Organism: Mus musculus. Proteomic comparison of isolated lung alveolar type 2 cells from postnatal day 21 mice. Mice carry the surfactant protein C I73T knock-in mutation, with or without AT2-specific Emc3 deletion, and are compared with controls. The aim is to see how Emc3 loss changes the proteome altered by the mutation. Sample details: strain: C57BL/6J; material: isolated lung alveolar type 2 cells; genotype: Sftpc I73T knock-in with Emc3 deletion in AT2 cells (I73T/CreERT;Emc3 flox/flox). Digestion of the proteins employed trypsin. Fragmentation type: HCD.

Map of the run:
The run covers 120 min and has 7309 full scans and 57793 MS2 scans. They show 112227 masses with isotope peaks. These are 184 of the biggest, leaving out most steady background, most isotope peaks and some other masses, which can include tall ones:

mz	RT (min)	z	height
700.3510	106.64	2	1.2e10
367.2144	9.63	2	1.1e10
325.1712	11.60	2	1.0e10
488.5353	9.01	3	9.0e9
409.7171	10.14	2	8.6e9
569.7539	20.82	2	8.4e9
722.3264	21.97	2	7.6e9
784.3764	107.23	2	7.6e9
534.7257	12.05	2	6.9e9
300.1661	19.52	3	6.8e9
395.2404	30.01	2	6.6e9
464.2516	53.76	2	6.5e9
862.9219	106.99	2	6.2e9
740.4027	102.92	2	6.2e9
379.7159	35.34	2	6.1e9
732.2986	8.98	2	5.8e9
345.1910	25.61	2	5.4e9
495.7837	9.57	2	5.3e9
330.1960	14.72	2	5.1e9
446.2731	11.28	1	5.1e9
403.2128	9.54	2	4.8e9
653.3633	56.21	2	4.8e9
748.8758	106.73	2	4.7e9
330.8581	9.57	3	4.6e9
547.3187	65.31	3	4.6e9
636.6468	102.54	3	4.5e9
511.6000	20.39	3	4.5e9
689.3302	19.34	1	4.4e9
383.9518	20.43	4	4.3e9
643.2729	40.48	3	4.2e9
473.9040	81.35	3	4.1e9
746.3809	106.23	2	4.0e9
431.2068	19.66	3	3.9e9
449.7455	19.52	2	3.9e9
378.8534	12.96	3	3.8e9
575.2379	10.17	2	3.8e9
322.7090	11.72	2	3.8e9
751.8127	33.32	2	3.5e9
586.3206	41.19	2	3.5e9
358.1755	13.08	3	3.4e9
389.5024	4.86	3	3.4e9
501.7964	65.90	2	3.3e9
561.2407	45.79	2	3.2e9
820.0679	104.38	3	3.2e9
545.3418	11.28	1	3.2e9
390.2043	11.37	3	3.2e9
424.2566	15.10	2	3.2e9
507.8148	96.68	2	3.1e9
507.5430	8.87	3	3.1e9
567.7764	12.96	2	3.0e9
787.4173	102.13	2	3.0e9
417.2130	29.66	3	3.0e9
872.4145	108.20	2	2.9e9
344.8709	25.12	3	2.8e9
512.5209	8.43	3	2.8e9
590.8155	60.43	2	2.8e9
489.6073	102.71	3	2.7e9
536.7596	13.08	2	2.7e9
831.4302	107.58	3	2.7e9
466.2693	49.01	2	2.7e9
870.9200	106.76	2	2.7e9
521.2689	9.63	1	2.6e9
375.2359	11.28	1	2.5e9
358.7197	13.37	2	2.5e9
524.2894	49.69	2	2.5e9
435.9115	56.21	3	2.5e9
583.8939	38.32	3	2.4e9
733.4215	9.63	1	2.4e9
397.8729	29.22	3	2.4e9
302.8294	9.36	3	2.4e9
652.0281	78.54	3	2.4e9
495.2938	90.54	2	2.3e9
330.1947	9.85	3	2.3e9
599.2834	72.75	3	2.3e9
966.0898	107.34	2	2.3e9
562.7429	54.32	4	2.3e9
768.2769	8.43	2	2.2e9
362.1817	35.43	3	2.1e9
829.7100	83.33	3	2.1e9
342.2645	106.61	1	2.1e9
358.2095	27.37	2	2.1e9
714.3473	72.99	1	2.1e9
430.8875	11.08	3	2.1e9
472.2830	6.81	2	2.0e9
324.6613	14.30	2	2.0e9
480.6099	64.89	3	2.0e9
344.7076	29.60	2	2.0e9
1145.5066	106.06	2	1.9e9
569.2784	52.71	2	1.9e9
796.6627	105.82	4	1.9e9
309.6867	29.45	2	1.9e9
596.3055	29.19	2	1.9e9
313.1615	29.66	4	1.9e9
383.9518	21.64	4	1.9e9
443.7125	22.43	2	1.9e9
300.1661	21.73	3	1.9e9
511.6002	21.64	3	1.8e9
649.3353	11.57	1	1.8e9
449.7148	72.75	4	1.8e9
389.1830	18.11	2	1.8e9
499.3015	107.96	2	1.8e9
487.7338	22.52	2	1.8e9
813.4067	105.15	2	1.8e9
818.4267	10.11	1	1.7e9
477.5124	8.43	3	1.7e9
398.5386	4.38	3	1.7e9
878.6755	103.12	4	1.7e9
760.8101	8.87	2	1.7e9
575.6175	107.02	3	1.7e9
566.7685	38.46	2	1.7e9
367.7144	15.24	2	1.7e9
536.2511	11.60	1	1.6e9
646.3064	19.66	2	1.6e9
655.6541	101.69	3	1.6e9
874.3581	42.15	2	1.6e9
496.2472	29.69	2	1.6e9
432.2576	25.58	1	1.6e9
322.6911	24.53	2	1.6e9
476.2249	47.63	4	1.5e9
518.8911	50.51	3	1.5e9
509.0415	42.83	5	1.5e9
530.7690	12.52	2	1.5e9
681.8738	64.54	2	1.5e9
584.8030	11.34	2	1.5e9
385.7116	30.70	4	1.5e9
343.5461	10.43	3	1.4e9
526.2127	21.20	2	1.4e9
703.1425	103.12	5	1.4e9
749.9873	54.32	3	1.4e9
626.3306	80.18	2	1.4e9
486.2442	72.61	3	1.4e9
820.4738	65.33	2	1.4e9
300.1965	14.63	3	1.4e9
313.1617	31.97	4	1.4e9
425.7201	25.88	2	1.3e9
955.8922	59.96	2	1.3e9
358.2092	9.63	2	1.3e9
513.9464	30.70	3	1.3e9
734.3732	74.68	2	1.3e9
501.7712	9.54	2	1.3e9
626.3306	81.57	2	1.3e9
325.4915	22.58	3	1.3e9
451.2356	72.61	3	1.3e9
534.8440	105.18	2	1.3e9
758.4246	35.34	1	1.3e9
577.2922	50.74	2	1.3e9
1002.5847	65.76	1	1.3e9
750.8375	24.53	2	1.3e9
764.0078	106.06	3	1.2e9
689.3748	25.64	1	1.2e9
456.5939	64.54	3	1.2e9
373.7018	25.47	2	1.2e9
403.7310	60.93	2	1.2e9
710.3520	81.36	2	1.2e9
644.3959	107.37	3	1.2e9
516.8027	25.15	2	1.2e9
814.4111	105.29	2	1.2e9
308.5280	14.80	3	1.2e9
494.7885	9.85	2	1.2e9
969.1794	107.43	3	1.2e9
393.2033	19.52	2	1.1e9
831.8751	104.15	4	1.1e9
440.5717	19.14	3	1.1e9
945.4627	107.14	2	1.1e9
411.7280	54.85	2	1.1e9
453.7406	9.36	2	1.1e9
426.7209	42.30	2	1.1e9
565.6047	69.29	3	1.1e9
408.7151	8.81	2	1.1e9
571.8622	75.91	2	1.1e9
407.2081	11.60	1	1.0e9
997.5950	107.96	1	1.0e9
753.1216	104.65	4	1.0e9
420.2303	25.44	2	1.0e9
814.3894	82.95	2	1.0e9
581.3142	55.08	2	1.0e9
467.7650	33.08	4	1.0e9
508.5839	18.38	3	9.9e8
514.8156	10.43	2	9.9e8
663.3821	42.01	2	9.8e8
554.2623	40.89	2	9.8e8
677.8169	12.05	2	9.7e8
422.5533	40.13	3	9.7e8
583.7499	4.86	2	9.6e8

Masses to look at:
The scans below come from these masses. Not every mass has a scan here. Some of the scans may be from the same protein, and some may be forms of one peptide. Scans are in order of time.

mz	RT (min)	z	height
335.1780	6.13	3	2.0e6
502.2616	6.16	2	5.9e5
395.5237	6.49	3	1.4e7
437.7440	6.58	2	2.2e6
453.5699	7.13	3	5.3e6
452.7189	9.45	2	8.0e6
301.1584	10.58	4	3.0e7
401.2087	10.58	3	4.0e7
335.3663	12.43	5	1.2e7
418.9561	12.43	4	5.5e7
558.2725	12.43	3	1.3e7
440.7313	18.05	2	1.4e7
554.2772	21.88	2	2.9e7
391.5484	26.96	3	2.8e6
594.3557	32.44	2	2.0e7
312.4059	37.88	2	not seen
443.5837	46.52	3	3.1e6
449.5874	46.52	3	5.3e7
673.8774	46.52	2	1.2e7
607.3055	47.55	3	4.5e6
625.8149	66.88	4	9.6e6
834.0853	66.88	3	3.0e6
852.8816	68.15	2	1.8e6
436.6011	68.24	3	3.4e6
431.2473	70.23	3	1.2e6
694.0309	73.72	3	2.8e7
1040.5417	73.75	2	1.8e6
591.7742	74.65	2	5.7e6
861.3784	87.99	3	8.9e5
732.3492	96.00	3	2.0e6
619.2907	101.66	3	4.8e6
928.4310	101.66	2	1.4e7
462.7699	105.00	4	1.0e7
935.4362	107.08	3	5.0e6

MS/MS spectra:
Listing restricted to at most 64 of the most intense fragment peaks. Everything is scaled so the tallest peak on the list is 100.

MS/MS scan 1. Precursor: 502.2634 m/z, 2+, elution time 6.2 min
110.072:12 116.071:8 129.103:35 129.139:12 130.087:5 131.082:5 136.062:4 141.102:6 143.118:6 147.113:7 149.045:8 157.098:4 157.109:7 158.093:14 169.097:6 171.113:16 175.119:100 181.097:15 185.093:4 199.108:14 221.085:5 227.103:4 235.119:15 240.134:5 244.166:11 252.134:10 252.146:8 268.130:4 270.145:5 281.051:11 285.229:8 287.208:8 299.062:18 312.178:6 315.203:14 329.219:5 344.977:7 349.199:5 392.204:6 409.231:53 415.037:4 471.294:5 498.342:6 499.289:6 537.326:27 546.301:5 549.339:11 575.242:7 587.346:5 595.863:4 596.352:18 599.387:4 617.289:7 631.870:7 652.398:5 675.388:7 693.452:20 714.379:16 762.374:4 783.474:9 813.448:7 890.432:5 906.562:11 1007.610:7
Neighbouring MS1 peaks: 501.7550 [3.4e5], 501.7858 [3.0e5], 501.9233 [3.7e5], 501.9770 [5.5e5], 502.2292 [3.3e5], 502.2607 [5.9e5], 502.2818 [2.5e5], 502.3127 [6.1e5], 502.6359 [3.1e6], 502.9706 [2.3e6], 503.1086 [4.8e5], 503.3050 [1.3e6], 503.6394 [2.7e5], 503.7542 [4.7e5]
Best candidate: LGASEKNER, probability 0.99
Source protein: DnaJ homolog subfamily C member 1 (Dnajc1, Q61712)
Fragment matches: 175.119 y1, 546.301 y4, 762.374 y6, 890.432 y8, 171.113 b2, 157.109 y1-H2O, 158.093 y1-NH3, 143.118 a2

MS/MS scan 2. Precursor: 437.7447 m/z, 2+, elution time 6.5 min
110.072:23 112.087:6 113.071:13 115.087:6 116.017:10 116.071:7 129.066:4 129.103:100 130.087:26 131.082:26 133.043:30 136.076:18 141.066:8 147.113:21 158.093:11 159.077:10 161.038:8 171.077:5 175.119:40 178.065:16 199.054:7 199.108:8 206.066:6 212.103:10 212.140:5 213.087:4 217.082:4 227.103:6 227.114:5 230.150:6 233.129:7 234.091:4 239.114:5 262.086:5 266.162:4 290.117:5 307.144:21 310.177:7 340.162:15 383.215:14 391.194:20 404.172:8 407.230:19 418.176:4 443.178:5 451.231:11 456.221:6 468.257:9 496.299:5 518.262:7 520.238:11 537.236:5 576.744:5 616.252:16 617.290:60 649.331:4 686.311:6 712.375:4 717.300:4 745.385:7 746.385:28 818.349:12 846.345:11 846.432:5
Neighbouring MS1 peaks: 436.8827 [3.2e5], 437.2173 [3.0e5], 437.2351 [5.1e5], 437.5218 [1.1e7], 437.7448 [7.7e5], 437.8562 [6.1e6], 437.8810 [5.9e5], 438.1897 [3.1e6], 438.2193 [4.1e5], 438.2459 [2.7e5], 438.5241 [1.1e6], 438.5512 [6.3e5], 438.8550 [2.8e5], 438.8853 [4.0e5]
Best candidate: KPNQPYK, probability 0.99
Source protein: Long-chain-fatty-acid--CoA ligase 5 (Acsl5, Q8JZR0)
Fragment matches: 147.113 y1, 310.177 y2, 407.230 y3, 649.331 y5, 746.385 y6, 468.257 b4, 129.103 y1-H2O, 130.087 y1-NH3, 518.262 y4-NH3, 451.231 b4-NH3, 136.076 Y immonium

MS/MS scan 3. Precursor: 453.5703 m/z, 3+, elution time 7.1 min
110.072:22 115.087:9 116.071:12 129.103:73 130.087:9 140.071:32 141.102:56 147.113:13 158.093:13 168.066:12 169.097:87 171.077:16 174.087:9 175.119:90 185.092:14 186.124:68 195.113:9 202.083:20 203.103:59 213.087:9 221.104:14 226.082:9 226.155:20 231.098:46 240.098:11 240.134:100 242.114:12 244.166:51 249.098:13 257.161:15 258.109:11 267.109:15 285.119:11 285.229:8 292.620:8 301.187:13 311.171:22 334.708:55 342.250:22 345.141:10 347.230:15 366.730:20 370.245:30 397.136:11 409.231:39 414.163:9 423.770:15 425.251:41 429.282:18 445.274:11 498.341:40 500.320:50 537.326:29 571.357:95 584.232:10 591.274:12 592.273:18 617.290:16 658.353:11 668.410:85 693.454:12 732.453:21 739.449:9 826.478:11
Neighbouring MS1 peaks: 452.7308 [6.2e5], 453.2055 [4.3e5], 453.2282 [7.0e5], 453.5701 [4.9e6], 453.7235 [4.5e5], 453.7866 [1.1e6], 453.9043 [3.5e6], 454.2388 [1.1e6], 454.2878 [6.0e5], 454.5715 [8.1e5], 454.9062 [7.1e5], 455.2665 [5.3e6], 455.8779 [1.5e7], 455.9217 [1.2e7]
Best candidate: TENSTSAPAAK(+57.02)PK, probability 0.75
Source protein: Histone H1.0 (H1-0, P10922), if the peptide is right
Fragment matches: 147.113 y1, 244.166 y2, 429.282 y3, 500.320 y4, 571.357 y5, 668.410 y6, 334.708 y6++, 739.449 y7, 826.478 y8, 231.098 b2, 345.141 b3, 129.103 y1-H2O, 130.087 y1-NH3, 226.155 y2-H2O, 213.087 b2-H2O, 414.163 b4-H2O, 203.103 a2, 240.134 internal APA, 311.171 internal APAA, 425.251 internal PAAK(+57.02)

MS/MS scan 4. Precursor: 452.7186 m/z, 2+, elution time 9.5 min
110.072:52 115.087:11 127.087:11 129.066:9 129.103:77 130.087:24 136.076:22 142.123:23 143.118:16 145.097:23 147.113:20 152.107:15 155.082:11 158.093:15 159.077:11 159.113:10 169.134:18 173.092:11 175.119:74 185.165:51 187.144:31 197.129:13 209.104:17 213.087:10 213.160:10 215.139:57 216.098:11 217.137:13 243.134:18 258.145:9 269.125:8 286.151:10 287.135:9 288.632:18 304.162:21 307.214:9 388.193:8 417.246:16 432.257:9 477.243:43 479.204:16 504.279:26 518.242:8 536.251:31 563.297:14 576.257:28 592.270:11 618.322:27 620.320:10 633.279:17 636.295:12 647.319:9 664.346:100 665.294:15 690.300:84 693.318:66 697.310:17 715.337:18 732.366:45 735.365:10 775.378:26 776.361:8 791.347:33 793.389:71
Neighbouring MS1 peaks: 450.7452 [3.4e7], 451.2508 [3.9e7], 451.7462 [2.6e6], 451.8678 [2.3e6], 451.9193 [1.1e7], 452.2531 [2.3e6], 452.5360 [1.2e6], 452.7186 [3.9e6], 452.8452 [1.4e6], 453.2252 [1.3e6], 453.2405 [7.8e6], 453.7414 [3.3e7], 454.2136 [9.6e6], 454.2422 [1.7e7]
Best candidate: LTGGPGC(+57.02)SR, probability 0.99
Source protein: FH1/FH2 domain-containing protein 1 (Fhod1, Q6P9Q4)
Fragment matches: 175.119 y1, 479.204 y4, 576.257 y5, 288.632 y5++, 633.279 y6, 690.300 y7, 791.347 y8, 215.139 b2, 158.093 y1-NH3, 197.129 b2-H2O, 187.144 a2, 216.098 internal TGG, 269.125 internal GGPG

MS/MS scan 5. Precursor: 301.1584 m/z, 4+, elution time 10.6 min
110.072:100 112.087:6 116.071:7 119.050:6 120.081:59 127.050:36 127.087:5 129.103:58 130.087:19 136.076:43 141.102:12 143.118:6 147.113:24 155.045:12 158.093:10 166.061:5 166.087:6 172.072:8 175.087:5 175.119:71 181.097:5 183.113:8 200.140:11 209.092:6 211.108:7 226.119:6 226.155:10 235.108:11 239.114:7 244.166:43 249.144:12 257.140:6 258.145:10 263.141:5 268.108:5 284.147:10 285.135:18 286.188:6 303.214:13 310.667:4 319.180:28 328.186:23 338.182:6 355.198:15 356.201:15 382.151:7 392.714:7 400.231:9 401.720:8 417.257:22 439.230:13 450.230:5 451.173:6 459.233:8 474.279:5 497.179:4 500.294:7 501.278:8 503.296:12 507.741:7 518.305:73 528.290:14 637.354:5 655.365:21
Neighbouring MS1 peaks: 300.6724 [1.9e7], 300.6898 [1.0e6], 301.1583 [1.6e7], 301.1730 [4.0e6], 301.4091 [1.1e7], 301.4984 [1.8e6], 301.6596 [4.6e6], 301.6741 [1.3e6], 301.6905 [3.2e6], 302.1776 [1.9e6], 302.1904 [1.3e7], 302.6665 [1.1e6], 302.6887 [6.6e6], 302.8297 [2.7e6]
Best candidate: LGNDFHTNKR, probability 0.99
Source protein: Small ribosomal subunit protein eS17 (Rps17, P63276)
Fragment matches: 175.119 y1, 303.214 y2, 417.257 y3, 518.305 y4, 655.365 y5, 328.186 y5++, 401.720 y6++, 459.233 y7++, 158.093 y1-NH3, 286.188 y2-NH3, 400.231 y3-NH3, 500.294 y4-H2O, 501.278 y4-NH3, 637.354 y5-H2O, 319.180 y5-H2O++, 392.714 y6-H2O++, 450.230 y7-H2O++, 507.741 y8-NH3++, 143.118 a2, 172.072 internal GN, 239.114 internal HT, 257.140 internal FH-CO, 285.135 internal FH, 110.072 H immonium, 112.087 R-NH3 immonium, 120.081 F immonium

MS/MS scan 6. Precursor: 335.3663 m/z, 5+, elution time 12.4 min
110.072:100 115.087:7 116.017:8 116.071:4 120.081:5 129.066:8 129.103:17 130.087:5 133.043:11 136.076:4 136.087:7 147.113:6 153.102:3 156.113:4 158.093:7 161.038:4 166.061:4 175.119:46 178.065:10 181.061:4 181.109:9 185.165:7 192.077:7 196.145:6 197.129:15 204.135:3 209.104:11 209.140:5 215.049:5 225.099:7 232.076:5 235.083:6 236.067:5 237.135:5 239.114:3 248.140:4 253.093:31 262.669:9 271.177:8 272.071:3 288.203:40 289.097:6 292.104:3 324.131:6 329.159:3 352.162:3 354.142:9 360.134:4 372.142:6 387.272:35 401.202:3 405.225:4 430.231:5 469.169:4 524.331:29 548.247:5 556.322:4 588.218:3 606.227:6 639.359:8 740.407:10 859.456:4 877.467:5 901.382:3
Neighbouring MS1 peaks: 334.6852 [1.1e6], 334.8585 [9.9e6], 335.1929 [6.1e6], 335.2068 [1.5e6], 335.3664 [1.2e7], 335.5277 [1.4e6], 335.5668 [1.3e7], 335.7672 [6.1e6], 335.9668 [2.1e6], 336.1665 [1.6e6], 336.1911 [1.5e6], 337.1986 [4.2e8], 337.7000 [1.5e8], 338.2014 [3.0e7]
Best candidate: AC(+57.02)QIAHDHTDHVIR, probability 0.99
Source protein: Cytochrome P450 4B1 (Cyp4b1, Q64462)
Fragment matches: 175.119 y1, 288.203 y2, 387.272 y3, 524.331 y4, 262.669 y4++, 639.359 y5, 740.407 y6, 877.467 y7, 232.076 b2, 360.134 b3, 158.093 y1-NH3, 271.177 y2-NH3, 859.456 y7-H2O, 430.231 y7-H2O++, 181.109 internal AH-CO, 209.104 internal AH, 209.140 internal HV-CO, 225.099 internal HD-CO, 237.135 internal HV, 239.114 internal HT, 253.093 internal HD, 289.097 internal C(+57.02)Q, 324.131 internal AHD, 352.162 internal DHV, 354.142 internal DHT, 469.169 internal DHTD, 110.072 H immonium, 133.043 C(cam) immonium

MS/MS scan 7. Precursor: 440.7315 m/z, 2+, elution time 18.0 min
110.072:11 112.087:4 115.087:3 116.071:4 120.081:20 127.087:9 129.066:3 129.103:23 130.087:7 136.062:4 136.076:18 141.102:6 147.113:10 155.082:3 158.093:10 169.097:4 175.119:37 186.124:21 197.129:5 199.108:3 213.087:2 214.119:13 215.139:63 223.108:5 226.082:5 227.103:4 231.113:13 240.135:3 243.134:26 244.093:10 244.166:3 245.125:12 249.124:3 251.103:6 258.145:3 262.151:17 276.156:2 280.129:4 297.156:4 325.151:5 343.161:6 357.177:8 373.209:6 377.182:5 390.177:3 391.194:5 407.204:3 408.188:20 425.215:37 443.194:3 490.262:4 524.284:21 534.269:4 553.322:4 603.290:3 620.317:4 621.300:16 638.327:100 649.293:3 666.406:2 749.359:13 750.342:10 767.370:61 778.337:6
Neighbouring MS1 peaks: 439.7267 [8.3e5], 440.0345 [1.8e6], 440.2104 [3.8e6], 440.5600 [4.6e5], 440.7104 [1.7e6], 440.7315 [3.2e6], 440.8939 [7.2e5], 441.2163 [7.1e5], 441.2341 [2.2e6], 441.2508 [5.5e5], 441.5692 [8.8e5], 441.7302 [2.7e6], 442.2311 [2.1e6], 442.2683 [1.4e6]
Best candidate: IENVYSR, probability 0.99
Source protein: Long-chain-fatty-acid--CoA ligase 5 (Acsl5, Q8JZR0)
Fragment matches: 175.119 y1, 262.151 y2, 425.215 y3, 524.284 y4, 638.327 y5, 767.370 y6, 243.134 b2, 357.177 b3, 158.093 y1-NH3, 245.125 y2-NH3, 407.204 y3-H2O, 408.188 y3-NH3, 620.317 y5-H2O, 621.300 y5-NH3, 749.359 y6-H2O, 750.342 y6-NH3, 215.139 a2, 186.124 internal NV-CO, 214.119 internal NV, 223.108 internal YS-CO, 226.082 internal EN-H2O, 244.093 internal EN, 251.103 internal YS, 325.151 internal ENV-H2O, 343.161 internal ENV, 377.182 internal NVY, 112.087 R-NH3 immonium, 136.076 Y immonium

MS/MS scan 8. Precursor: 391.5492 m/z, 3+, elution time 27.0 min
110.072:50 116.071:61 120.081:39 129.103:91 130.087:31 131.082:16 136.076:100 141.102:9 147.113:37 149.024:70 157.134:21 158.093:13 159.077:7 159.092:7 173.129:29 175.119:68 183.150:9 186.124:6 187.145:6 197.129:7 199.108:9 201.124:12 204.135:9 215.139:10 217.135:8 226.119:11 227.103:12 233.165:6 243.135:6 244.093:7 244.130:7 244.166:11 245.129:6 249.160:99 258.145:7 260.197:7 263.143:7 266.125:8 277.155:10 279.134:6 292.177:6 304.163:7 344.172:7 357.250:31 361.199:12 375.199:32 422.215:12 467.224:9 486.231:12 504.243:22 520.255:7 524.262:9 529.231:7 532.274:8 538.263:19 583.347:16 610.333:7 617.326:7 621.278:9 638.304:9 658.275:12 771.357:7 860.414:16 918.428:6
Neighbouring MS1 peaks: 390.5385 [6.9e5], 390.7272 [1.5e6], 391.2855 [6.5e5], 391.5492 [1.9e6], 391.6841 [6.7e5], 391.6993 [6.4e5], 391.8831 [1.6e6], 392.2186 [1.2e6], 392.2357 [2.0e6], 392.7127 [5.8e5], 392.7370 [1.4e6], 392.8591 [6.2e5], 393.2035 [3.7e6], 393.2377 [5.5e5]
Best candidate: ALKDQLEAER, probability 0.99
Source protein: 5-azacytidine induced gene 1 (Cep131, B1AXI9)
Fragment matches: 175.119 y1, 304.163 y2, 375.199 y3, 504.243 y4, 617.326 y5, 860.414 y7, 158.093 y1-NH3, 486.231 y4-H2O, 157.134 a2

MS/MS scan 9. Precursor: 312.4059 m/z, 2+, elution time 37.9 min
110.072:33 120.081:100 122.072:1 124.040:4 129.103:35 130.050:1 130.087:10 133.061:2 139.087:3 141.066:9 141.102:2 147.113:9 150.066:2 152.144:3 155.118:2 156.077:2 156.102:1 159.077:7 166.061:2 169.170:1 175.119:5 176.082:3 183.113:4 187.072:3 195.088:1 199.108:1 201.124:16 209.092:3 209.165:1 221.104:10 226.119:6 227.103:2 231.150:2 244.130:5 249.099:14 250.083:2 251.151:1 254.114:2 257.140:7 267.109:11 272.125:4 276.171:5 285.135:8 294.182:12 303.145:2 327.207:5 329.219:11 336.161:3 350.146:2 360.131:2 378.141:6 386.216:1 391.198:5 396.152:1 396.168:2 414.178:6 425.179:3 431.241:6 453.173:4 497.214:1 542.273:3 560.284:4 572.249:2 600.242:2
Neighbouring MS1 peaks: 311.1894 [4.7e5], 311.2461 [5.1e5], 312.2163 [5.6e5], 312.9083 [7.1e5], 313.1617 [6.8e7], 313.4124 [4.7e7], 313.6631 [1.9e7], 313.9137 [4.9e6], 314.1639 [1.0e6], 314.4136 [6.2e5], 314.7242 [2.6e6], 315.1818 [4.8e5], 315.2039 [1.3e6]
Best candidate: none found

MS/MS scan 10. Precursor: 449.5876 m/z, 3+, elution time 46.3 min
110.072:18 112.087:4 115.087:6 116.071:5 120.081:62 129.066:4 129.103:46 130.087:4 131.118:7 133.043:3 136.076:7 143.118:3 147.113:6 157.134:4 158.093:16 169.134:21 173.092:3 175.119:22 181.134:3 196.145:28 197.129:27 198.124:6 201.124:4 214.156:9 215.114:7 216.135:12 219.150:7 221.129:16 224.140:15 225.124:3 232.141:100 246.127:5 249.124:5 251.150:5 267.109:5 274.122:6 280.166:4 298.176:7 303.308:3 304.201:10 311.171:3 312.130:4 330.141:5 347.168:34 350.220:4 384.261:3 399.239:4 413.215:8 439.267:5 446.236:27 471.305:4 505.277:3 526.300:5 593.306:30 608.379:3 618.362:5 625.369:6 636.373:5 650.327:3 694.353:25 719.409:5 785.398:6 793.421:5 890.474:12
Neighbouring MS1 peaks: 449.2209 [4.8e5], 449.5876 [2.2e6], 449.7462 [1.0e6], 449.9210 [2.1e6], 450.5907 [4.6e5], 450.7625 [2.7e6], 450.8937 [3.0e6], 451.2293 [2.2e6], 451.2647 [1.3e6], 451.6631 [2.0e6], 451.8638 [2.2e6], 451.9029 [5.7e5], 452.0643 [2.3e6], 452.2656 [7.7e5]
Best candidate: QLSKPVTFVDGR, probability 0.99
Source protein: Cytochrome P450 4B1 (Cyp4b1, Q64462)
Fragment matches: 175.119 y1, 232.141 y2, 347.168 y3, 446.236 y4, 593.306 y5, 694.353 y6, 793.421 y7, 890.474 y8, 158.093 y1-NH3, 215.114 y2-NH3, 330.141 y3-NH3, 224.140 b2-H2O, 225.124 b2-NH3, 311.171 b3-H2O, 439.267 b4-H2O, 636.373 b6-NH3, 214.156 a2, 169.134 internal PV-CO, 197.129 internal PV, 198.124 internal SK-H2O, 201.124 internal LS, 216.135 internal SK, 221.129 internal TF-CO, 249.124 internal TF, 280.166 internal PVT-H2O, 298.176 internal PVT, 112.087 R-NH3 immonium, 120.081 F immonium

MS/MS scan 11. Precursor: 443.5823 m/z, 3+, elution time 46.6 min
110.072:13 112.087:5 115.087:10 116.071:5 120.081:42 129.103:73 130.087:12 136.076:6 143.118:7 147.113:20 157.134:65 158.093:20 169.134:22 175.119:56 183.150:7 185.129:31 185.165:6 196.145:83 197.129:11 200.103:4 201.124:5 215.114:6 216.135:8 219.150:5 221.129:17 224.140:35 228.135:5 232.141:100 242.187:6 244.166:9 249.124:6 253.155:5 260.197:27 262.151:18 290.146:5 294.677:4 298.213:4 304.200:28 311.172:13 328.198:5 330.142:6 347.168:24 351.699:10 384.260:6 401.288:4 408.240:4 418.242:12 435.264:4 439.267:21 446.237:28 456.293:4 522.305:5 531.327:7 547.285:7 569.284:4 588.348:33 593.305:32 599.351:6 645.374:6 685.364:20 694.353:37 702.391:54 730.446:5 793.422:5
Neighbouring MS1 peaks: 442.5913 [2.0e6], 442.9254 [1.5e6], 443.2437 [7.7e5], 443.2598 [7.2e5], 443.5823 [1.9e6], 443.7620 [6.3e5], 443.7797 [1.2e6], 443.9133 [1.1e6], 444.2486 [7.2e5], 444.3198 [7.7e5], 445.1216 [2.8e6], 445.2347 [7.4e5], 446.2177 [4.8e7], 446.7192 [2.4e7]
Against scan 10, this peptide measures about 18.02 Da lighter. The peaks in common include scan 10's y1, y2, y3, y4, y5, y6 and y7.
Best candidate: QLS(-18.01)KPVTFVDGR, probability 0.65
Source protein: Cytochrome P450 4B1 (Cyp4b1, Q64462), if the peptide is right
Fragment matches: 175.119 y1, 232.141 y2, 347.168 y3, 446.237 y4, 593.305 y5, 694.353 y6, 793.422 y7, 311.172 b3, 439.267 b4, 158.093 y1-NH3, 215.114 y2-NH3, 330.142 y3-NH3, 224.140 b2-H2O, 112.087 R-NH3 immonium, 120.081 F immonium

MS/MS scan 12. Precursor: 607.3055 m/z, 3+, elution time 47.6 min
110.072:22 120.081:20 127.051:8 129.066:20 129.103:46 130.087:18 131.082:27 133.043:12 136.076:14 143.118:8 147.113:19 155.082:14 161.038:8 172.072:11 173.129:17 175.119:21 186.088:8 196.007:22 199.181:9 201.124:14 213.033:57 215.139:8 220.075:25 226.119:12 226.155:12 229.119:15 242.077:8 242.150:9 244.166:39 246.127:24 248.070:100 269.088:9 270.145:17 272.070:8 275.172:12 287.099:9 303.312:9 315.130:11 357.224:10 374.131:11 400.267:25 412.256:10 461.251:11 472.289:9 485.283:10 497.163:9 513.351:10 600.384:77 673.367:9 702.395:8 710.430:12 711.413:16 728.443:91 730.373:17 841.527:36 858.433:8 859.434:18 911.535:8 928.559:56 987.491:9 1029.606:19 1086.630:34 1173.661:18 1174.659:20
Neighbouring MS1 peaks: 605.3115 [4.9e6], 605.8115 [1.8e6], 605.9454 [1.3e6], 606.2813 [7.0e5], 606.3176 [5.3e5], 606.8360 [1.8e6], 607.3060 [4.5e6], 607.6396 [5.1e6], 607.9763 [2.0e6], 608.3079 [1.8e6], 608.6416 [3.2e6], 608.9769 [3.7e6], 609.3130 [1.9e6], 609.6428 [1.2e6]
Best candidate: SC(+57.02)IDGNSGTSIQSLRPK, probability 0.99
Source protein: 1-acylglycerol-3-phosphate O-acyltransferase ABHD5 (Abhd5, Q9DBL9)
Fragment matches: 147.113 y1, 244.166 y2, 400.267 y3, 513.351 y4, 600.384 y5, 728.443 y6, 841.527 y7, 928.559 y8, 1029.606 y9, 1086.630 y10, 1173.661 y11, 730.373 y14++, 248.070 b2, 129.103 y1-H2O, 130.087 y1-NH3, 226.155 y2-H2O, 710.430 y6-H2O, 711.413 y6-NH3, 911.535 y8-NH3, 220.075 a2, 172.072 internal GN, 173.129 internal SI-CO, 201.124 internal SI, 229.119 internal ID, 242.150 internal IQ, 287.099 internal DGN, 357.224 internal SLR, 374.131 internal DGNS, 485.283 internal QSLR, 133.043 C(cam) immonium, 1174.659 y11 iso1

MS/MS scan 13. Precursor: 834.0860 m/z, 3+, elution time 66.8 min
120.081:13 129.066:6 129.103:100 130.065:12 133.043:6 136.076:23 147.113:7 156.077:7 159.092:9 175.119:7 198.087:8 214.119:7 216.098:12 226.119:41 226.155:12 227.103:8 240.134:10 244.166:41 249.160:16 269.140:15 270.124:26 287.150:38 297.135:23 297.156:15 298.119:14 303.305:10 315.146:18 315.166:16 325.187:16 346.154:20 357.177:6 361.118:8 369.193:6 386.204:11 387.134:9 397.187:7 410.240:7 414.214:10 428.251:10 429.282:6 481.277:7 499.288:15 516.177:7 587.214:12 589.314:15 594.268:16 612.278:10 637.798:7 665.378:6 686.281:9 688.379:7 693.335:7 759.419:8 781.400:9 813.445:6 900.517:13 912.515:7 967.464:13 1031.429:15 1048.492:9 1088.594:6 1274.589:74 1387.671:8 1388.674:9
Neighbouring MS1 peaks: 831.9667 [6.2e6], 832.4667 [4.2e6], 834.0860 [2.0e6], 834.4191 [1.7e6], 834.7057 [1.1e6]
Best candidate: QWVNTVAGEKLPEC(+57.02)EAVC(+57.02)GKPK, probability 0.99
Source protein: Haptoglobin (Hp, Q61646)
Fragment matches: 147.113 y1, 244.166 y2, 429.282 y4, 589.314 y5, 688.379 y6, 759.419 y7, 1048.492 y9, 1274.589 y11, 637.798 y11++, 1387.671 y12, 315.146 b2, 414.214 b3, 129.103 y1-H2O, 226.155 y2-H2O, 297.135 b2-H2O, 298.119 b2-NH3, 397.187 b3-NH3, 612.278 b5-NH3, 781.400 b7-H2O, 967.464 b9-H2O, 287.150 a2, 297.156 internal VNT-H2O, 315.166 internal VNT, 346.154 internal C(+57.02)GK, 357.177 internal VAGE, 361.118 internal C(+57.02)EA, 386.204 internal NTVA, 387.134 internal PEC(+57.02), 428.251 internal GEKL, 516.177 internal PEC(+57.02)E, 587.214 internal PEC(+57.02)EA, 686.281 internal PEC(+57.02)EAV, 133.043 C(cam) immonium, 159.092 W immonium, 1388.674 y12 iso1

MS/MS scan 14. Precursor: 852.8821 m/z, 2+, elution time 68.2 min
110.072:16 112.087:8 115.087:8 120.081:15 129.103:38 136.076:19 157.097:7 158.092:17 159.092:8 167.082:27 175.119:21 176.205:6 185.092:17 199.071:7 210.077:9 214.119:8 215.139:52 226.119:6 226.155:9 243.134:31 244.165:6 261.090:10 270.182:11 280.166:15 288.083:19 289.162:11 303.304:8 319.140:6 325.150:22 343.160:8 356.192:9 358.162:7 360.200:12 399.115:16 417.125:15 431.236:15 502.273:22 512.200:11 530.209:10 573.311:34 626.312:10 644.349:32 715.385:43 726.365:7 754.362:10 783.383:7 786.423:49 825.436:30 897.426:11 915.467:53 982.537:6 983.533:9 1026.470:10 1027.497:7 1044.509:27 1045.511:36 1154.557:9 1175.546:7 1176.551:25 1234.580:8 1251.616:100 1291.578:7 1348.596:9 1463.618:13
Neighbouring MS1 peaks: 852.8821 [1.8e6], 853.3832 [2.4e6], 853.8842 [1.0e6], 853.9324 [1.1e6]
Best candidate: LEDGDMEEAAAAAAAGGR, probability 0.99
Source protein: FH1/FH2 domain-containing protein 1 (Fhod1, Q6P9Q4)
Fragment matches: 175.119 y1, 289.162 y3, 360.200 y4, 431.236 y5, 502.273 y6, 573.311 y7, 644.349 y8, 715.385 y9, 786.423 y10, 915.467 y11, 1044.509 y12, 1175.546 y13, 243.134 b2, 358.162 b3, 530.209 b5, 158.092 y1-NH3, 512.200 b5-H2O, 215.139 a2, 214.119 internal AAA, 261.090 internal ME, 288.083 internal DGD, 343.160 internal EAAA, 417.125 internal EDGD, 112.087 R-NH3 immonium, 1045.511 y12 iso1

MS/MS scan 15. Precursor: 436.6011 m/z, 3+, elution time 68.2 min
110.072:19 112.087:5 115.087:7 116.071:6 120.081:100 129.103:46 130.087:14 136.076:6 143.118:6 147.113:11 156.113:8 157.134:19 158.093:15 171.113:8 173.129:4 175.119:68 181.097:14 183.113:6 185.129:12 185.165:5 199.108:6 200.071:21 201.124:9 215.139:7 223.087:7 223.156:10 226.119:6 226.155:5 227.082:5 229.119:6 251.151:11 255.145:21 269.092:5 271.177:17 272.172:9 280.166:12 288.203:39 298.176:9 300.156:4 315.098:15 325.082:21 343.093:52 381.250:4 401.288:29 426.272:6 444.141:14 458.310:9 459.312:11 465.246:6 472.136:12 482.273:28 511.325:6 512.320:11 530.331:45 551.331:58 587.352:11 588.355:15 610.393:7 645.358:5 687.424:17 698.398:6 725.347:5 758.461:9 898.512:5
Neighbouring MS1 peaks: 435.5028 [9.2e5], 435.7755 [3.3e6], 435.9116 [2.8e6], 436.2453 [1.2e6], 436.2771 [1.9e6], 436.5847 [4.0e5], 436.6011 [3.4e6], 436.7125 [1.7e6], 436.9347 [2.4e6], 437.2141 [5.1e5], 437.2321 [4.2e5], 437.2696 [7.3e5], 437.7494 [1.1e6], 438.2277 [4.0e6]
Best candidate: ALKPTVFPT(-18.01)VPR, probability 0.85
Source protein: Long-chain-fatty-acid--CoA ligase 5 (Acsl5, Q8JZR0)
Fragment matches: 175.119 y1, 272.172 y2, 551.331 y5, 698.398 y6, 898.512 y8, 185.129 b2, 511.325 b5, 610.393 b6, 158.093 y1-NH3, 255.145 y2-NH3, 157.134 a2, 280.166 internal PT(-18.01)V, 298.176 internal PTV, 426.272 internal KPTV, 112.087 R-NH3 immonium, 120.081 F immonium

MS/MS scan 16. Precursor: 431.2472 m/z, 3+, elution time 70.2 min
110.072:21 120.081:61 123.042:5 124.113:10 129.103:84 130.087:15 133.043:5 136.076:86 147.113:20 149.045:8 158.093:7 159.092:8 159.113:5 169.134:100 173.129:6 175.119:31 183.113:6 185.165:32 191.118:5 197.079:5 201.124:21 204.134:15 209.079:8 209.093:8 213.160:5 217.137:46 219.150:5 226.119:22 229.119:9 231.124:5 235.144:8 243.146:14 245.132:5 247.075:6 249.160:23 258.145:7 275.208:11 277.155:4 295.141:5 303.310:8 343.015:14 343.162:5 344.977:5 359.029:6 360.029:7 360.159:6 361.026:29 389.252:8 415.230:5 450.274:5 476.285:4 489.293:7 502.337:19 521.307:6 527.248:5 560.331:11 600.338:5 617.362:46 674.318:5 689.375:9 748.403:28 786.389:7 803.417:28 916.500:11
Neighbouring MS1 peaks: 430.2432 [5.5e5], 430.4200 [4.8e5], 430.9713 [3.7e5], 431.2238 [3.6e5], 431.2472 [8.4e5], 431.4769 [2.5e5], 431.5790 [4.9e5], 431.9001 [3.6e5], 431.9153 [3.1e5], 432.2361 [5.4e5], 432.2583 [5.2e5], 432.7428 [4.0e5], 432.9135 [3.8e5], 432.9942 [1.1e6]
Best candidate: LVYLNEAWKR, probability 0.90
Source protein: Vitamin K epoxide reductase complex subunit 1-like protein 1 (Vkorc1l1, Q6TEK5)
Fragment matches: 175.119 y1, 489.293 y3, 560.331 y4, 689.375 y5, 916.500 y7, 213.160 b2, 158.093 y1-NH3, 185.165 a2, 136.076 Y immonium, 159.092 W immonium

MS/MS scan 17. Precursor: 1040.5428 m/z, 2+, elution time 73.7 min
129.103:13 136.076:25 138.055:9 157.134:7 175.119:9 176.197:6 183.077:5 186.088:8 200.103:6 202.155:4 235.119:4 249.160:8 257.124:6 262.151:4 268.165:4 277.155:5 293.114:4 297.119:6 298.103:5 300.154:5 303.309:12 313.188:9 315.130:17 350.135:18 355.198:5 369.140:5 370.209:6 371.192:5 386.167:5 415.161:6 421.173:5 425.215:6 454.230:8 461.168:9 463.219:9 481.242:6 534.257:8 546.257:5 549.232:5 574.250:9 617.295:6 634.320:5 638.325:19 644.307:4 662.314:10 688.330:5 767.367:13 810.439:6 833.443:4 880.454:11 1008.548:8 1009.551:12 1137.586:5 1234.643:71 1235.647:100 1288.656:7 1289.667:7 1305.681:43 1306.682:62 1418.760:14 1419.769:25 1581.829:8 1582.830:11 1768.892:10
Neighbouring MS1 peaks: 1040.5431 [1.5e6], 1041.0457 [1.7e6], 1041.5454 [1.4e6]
Relative to scan 7, this peptide measures about 1199.62 Da heavier. The peaks in common include scan 7's y1, y2, y3, y5 and y6.
Best candidate: LAQGEYIAPEKIENVYSR, probability 0.99
Source protein: Long-chain-fatty-acid--CoA ligase 5 (Acsl5, Q8JZR0)
Fragment matches: 175.119 y1, 262.151 y2, 425.215 y3, 638.325 y5, 767.367 y6, 880.454 y7, 1008.548 y8, 1137.586 y9, 1234.643 y10, 1305.681 y11, 1418.760 y12, 1581.829 y13, 313.188 b3, 370.209 b4, 662.314 b6, 1288.656 y11-NH3, 481.242 b5-H2O, 644.307 b6-H2O, 157.134 a2, 634.320 a6, 257.124 internal AQG, 297.119 internal QGE-H2O, 315.130 internal QGE, 350.135 internal GEY, 355.198 internal PEK, 386.167 internal AQGE, 463.219 internal GEYI, 136.076 Y immonium, 1235.647 y10 iso1, 1289.667 y11-NH3 iso1, 1306.682 y11 iso1, 1582.830 y13 iso1

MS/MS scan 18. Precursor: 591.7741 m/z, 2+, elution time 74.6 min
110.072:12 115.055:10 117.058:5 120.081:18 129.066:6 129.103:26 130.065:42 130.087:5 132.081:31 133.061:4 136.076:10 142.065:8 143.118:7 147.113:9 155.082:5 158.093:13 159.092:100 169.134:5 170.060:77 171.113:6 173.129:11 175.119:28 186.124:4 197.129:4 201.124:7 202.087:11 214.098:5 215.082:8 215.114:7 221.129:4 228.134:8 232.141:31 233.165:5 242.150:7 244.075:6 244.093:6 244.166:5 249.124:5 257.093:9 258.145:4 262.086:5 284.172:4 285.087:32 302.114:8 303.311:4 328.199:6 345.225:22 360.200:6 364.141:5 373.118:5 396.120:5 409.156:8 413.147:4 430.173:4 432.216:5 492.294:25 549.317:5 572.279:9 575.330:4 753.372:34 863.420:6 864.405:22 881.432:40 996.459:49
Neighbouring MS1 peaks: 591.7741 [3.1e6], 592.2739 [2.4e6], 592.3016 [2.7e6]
Best candidate: WDQC(+57.02)TFLGR, probability 0.99
Source protein: Sideroflexin-2 (Sfxn2, Q925N2)
Fragment matches: 175.119 y1, 232.141 y2, 345.225 y3, 492.294 y4, 753.372 y6, 881.432 y7, 996.459 y8, 302.114 b2, 430.173 b3, 158.093 y1-NH3, 215.114 y2-NH3, 328.199 y3-NH3, 575.330 y5-H2O, 863.420 y7-H2O, 864.405 y7-NH3, 432.216 y7-H2O++, 413.147 b3-NH3, 143.118 internal LG-CO, 171.113 internal LG, 221.129 internal TF-CO, 244.075 internal C(+57.02)T-H2O, 244.093 internal DQ, 249.124 internal TF, 262.086 internal C(+57.02)T, 409.156 internal C(+57.02)TF, 120.081 F immonium, 159.092 W immonium

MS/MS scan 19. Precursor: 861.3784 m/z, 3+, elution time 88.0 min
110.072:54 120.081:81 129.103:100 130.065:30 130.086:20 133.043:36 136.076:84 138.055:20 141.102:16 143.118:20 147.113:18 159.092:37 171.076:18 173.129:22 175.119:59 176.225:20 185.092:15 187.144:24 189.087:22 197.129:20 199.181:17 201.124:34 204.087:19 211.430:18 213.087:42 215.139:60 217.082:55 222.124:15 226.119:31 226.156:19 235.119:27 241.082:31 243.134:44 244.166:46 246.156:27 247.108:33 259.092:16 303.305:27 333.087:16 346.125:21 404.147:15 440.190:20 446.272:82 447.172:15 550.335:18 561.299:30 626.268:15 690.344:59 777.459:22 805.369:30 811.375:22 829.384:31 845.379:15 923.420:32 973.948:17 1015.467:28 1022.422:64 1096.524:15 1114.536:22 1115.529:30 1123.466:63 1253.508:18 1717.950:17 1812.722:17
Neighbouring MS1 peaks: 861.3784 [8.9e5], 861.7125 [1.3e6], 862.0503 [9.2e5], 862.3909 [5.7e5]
Best candidate: ELFSSHQWVSEETC(+57.02)GDEDSLAR, probability 0.99
Source protein: Tyrosine-protein phosphatase non-receptor type 1 (Ptpn1, P35821)
Fragment matches: 175.119 y1, 246.156 y2, 446.272 y4, 561.299 y5, 690.344 y6, 805.369 y7, 1022.422 y9, 1123.466 y10, 243.134 b2, 829.384 b7, 1015.467 b8, 1114.536 b9, 811.375 b7-H2O, 1096.524 b9-H2O, 215.139 a2, 173.129 internal SL-CO, 189.087 internal SE-CO, 201.124 internal SL, 217.082 internal SE, 241.082 internal EE-H2O, 259.092 internal EE, 333.087 internal C(+57.02)GD, 346.125 internal SEE, 440.190 internal SSHQ, 447.172 internal SEET, 110.072 H immonium, 120.081 F immonium, 133.043 C(cam) immonium, 159.092 W immonium

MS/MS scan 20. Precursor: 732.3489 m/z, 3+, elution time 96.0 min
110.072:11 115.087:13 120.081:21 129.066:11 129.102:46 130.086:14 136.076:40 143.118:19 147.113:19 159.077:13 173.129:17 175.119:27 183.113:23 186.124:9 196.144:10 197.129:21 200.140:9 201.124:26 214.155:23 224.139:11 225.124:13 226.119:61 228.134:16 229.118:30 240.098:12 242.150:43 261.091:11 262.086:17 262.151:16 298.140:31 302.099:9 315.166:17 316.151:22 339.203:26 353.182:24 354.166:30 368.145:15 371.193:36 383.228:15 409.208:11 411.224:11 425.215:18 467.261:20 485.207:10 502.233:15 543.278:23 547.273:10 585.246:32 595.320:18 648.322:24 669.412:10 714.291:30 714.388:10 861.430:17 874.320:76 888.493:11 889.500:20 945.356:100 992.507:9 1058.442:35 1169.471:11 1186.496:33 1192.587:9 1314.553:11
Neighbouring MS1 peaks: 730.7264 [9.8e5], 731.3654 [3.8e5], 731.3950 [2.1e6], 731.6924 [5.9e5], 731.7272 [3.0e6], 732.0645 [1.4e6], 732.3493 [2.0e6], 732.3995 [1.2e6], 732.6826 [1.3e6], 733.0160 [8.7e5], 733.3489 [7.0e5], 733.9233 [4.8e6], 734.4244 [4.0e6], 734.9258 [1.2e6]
Best candidate: LDSLNPQLQQLAC(+57.02)EC(+57.02)YSR, probability 0.99
Source protein: Proline-, glutamic acid- and leucine-rich protein 1 (Pelp1, Q9DBD5)
Fragment matches: 175.119 y1, 262.151 y2, 425.215 y3, 585.246 y4, 714.291 y5, 874.320 y6, 945.356 y7, 1058.442 y8, 1186.496 y9, 1314.553 y10, 229.118 b2, 316.151 b3, 543.278 b5, 1169.471 y9-NH3, 298.140 b3-H2O, 411.224 b4-H2O, 992.507 b9-NH3, 201.124 a2, 214.155 internal QL-CO, 226.119 internal PQ, 228.134 internal LN, 242.150 internal QL, 315.166 internal SLN, 339.203 internal PQL, 467.261 internal PQLQ, 595.320 internal PQLQQ, 136.076 Y immonium
Looks chimeric with: KAGLANLYGISGSVNVTGDEVK [z=3] - 147.113 y1, 200.140 b2, 547.273 y5, 648.322 y6, 861.430 y8, 888.493 b9

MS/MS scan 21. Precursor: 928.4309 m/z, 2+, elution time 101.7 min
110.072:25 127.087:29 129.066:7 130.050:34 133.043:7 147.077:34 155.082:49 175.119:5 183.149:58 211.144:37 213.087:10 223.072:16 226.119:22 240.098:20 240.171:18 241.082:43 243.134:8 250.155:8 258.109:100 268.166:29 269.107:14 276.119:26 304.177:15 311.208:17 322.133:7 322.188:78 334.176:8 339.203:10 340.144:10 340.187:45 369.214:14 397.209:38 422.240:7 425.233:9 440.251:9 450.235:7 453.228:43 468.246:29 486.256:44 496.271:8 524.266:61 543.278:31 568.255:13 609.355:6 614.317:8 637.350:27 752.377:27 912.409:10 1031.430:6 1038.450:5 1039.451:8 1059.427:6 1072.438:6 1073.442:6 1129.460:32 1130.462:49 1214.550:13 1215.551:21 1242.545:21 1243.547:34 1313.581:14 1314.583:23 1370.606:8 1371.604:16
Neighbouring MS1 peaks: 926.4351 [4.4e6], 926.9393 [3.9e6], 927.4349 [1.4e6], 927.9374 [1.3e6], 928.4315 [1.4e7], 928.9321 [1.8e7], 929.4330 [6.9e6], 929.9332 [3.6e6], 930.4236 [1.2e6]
Best candidate: AIHMALDC(+57.02)C(+57.02)GIAGPLEQ, probability 0.99
Source protein: CD9 antigen (Cd9, P40240)
Fragment matches: 147.077 y1, 276.119 y2, 486.256 y4, 543.278 y5, 614.317 y6, 322.188 b3, 453.228 b4, 524.266 b5, 637.350 b6, 752.377 b7, 912.409 b8, 1072.438 b9, 1129.460 b10, 1242.545 b11, 1313.581 b12, 1370.606 b13, 129.066 y1-H2O, 130.050 y1-NH3, 258.109 y2-H2O, 468.246 y4-H2O, 1314.583 y12-H2O, 304.177 b3-H2O, 425.233 a4, 496.271 a5, 609.355 a6, 1214.550 a11, 127.087 internal GP-CO, 155.082 internal GP, 183.149 internal PL-CO, 211.144 internal PL, 226.119 internal AGP, 243.134 internal LE, 268.166 internal GPL, 269.107 internal HM, 339.203 internal IAGP, 340.144 internal HMA, 340.187 internal PLE, 397.209 internal GPLE, 110.072 H immonium, 133.043 C(cam) immonium, 1073.442 b9 iso1

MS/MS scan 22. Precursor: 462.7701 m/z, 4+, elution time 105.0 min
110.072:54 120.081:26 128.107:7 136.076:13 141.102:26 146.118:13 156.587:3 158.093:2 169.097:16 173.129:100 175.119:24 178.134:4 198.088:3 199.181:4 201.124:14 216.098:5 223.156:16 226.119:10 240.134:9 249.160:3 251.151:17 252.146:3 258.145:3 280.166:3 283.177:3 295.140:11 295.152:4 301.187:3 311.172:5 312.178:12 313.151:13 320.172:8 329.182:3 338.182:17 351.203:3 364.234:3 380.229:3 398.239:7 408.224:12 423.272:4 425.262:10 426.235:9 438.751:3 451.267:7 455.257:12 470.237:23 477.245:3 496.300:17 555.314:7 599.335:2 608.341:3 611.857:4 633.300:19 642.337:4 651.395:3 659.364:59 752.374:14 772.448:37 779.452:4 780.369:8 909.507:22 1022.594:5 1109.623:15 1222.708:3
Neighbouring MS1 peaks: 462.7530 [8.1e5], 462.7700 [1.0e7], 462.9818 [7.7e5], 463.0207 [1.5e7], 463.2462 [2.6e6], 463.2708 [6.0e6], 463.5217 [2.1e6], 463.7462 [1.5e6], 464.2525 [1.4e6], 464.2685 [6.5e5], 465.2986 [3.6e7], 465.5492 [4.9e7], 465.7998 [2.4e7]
Best candidate: SLPAGSLISLHIYALHR, probability 0.99
Source protein: Cytochrome P450 4B1 (Cyp4b1, Q64462)
Fragment matches: 175.119 y1, 312.178 y2, 425.262 y3, 496.300 y4, 659.364 y5, 772.448 y6, 909.507 y7, 455.257 y7++, 1022.594 y8, 1109.623 y9, 555.314 y9++, 1222.708 y10, 611.857 y10++, 201.124 b2, 426.235 b5, 158.093 y1-NH3, 295.152 y2-NH3, 642.337 y5-NH3, 280.166 b3-H2O, 351.203 b4-H2O, 408.224 b5-H2O, 608.341 b7-H2O, 173.129 a2, 398.239 a5, 141.102 internal PA-CO, 169.097 internal PA, 198.088 internal AGS-H2O, 216.098 internal AGS, 223.156 internal LH-CO, 226.119 internal PAG, 240.134 internal GSL-H2O, 251.151 internal LH, 258.145 internal GSL, 313.151 internal PAGS, 320.172 internal SLH-H2O, 329.182 internal AGSL, 338.182 internal SLH, 364.234 internal LHI, 451.267 internal ISLH, 110.072 H immonium, 136.076 Y immonium

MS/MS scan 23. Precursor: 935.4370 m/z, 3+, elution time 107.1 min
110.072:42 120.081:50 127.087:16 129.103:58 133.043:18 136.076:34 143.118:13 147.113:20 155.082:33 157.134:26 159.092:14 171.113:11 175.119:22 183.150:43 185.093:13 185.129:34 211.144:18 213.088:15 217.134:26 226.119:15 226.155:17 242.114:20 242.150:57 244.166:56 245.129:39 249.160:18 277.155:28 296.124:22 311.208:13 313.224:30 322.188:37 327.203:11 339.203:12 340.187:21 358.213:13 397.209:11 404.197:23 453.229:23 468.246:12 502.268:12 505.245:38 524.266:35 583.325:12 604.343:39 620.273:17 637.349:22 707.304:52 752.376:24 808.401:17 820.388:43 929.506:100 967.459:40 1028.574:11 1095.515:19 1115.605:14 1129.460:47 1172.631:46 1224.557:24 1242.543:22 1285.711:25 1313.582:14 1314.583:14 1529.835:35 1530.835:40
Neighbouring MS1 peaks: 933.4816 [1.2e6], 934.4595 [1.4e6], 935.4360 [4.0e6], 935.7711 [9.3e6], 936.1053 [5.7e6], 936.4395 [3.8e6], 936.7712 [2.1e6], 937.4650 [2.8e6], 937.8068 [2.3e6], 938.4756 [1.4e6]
Against scan 21, the neutral mass is about 948.44 Da heavier. The peaks in common include scan 21's b3, b4, b5, b6, b7, b10, b11 and b12. Shifted by that mass: scan 21's y1 to 1095.515 (y9 here), y2 to 1224.557 (y10 here).
Best candidate: AIHMALDC(+57.02)C(+57.02)GIAGPLEQFISDTC(+57.02)PK, probability 0.99
Source protein: CD9 antigen (Cd9, P40240)
Fragment matches: 147.113 y1, 244.166 y2, 404.197 y3, 505.245 y4, 620.273 y5, 707.304 y6, 820.388 y7, 967.459 y8, 1095.515 y9, 1224.557 y10, 185.129 b2, 322.188 b3, 453.229 b4, 524.266 b5, 637.349 b6, 752.376 b7, 1129.460 b10, 1242.543 b11, 1313.582 b12, 129.103 y1-H2O, 226.155 y2-H2O, 157.134 a2, 127.087 internal GP-CO, 143.118 internal GI-CO, 155.082 internal GP, 171.113 internal GI, 183.150 internal PL-CO, 211.144 internal PL, 226.119 internal AGP, 242.150 internal GIA, 339.203 internal IAGP, 340.187 internal PLE, 397.209 internal GPLE, 468.246 internal PLEQ, 110.072 H immonium, 120.081 F immonium, 133.043 C(cam) immonium, 1314.583 b12 iso1

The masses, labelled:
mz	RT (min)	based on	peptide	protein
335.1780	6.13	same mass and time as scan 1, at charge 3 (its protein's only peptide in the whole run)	LGASEKNER	Dnajc1 (rests on one peptide)
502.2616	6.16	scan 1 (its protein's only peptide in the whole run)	LGASEKNER	Dnajc1 (rests on one peptide)
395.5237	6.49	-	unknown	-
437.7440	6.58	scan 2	KPNQPYK	Acsl5
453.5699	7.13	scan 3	TENSTSAPAAK(+57.02)PK (uncertain)	H1-0, if the peptide is right
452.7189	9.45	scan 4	LTGGPGC(+57.02)SR	Fhod1
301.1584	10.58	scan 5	LGNDFHTNKR	Rps17
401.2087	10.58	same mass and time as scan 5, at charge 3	LGNDFHTNKR	Rps17
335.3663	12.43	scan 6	AC(+57.02)QIAHDHTDHVIR	Cyp4b1
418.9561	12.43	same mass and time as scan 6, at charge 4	AC(+57.02)QIAHDHTDHVIR	Cyp4b1
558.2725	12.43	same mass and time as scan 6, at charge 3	AC(+57.02)QIAHDHTDHVIR	Cyp4b1
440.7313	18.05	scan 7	IENVYSR	Acsl5
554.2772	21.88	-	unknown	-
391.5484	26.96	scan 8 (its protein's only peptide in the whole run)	ALKDQLEAER	Cep131 (rests on one peptide)
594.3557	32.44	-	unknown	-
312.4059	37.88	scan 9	unknown	-
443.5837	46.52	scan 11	QLS(-18.01)KPVTFVDGR (uncertain)	Cyp4b1, if the peptide is right
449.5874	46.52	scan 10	QLSKPVTFVDGR	Cyp4b1
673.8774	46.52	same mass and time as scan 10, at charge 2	QLSKPVTFVDGR	Cyp4b1
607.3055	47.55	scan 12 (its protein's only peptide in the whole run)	SC(+57.02)IDGNSGTSIQSLRPK	Abhd5 (rests on one peptide)
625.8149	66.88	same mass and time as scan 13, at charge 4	QWVNTVAGEKLPEC(+57.02)EAVC(+57.02)GKPK	Hp
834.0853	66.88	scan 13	QWVNTVAGEKLPEC(+57.02)EAVC(+57.02)GKPK	Hp
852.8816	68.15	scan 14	LEDGDMEEAAAAAAAGGR	Fhod1
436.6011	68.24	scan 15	ALKPTVFPT(-18.01)VPR	Acsl5
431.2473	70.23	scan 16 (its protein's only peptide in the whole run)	LVYLNEAWKR	Vkorc1l1 (rests on one peptide)
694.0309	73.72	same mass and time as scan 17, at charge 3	LAQGEYIAPEKIENVYSR	Acsl5
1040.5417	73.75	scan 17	LAQGEYIAPEKIENVYSR	Acsl5
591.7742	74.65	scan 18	WDQC(+57.02)TFLGR	Sfxn2
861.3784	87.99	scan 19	ELFSSHQWVSEETC(+57.02)GDEDSLAR	Ptpn1
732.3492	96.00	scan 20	LDSLNPQLQQLAC(+57.02)EC(+57.02)YSR	Pelp1
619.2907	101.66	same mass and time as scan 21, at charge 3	AIHMALDC(+57.02)C(+57.02)GIAGPLEQ	Cd9
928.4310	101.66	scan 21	AIHMALDC(+57.02)C(+57.02)GIAGPLEQ	Cd9
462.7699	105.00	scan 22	SLPAGSLISLHIYALHR	Cyp4b1
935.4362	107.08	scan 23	AIHMALDC(+57.02)C(+57.02)GIAGPLEQFISDTC(+57.02)PK	Cd9

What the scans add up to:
- Scans 2, 7, 15 and 17: 4 peptides of Long-chain-fatty-acid--CoA ligase 5 (Acsl5, Q8JZR0). These scans cover residues 98-104, 342-353 and 547-564 of its 683 residues.
- Scans 4 and 14: 2 peptides of FH1/FH2 domain-containing protein 1 (Fhod1, Q6P9Q4). These scans cover residues 336-353 and 668-676 of its 1197 residues.
- Scans 6, 10 and 22: 3 peptides of Cytochrome P450 4B1 (Cyp4b1, Q64462). These scans cover residues 249-262 and 386-414 of its 511 residues. Scan 11 may belong here too.
- Scans 21 and 23: 2 peptides of CD9 antigen (Cd9, P40240). These scans cover residues 143-167 of its 226 residues.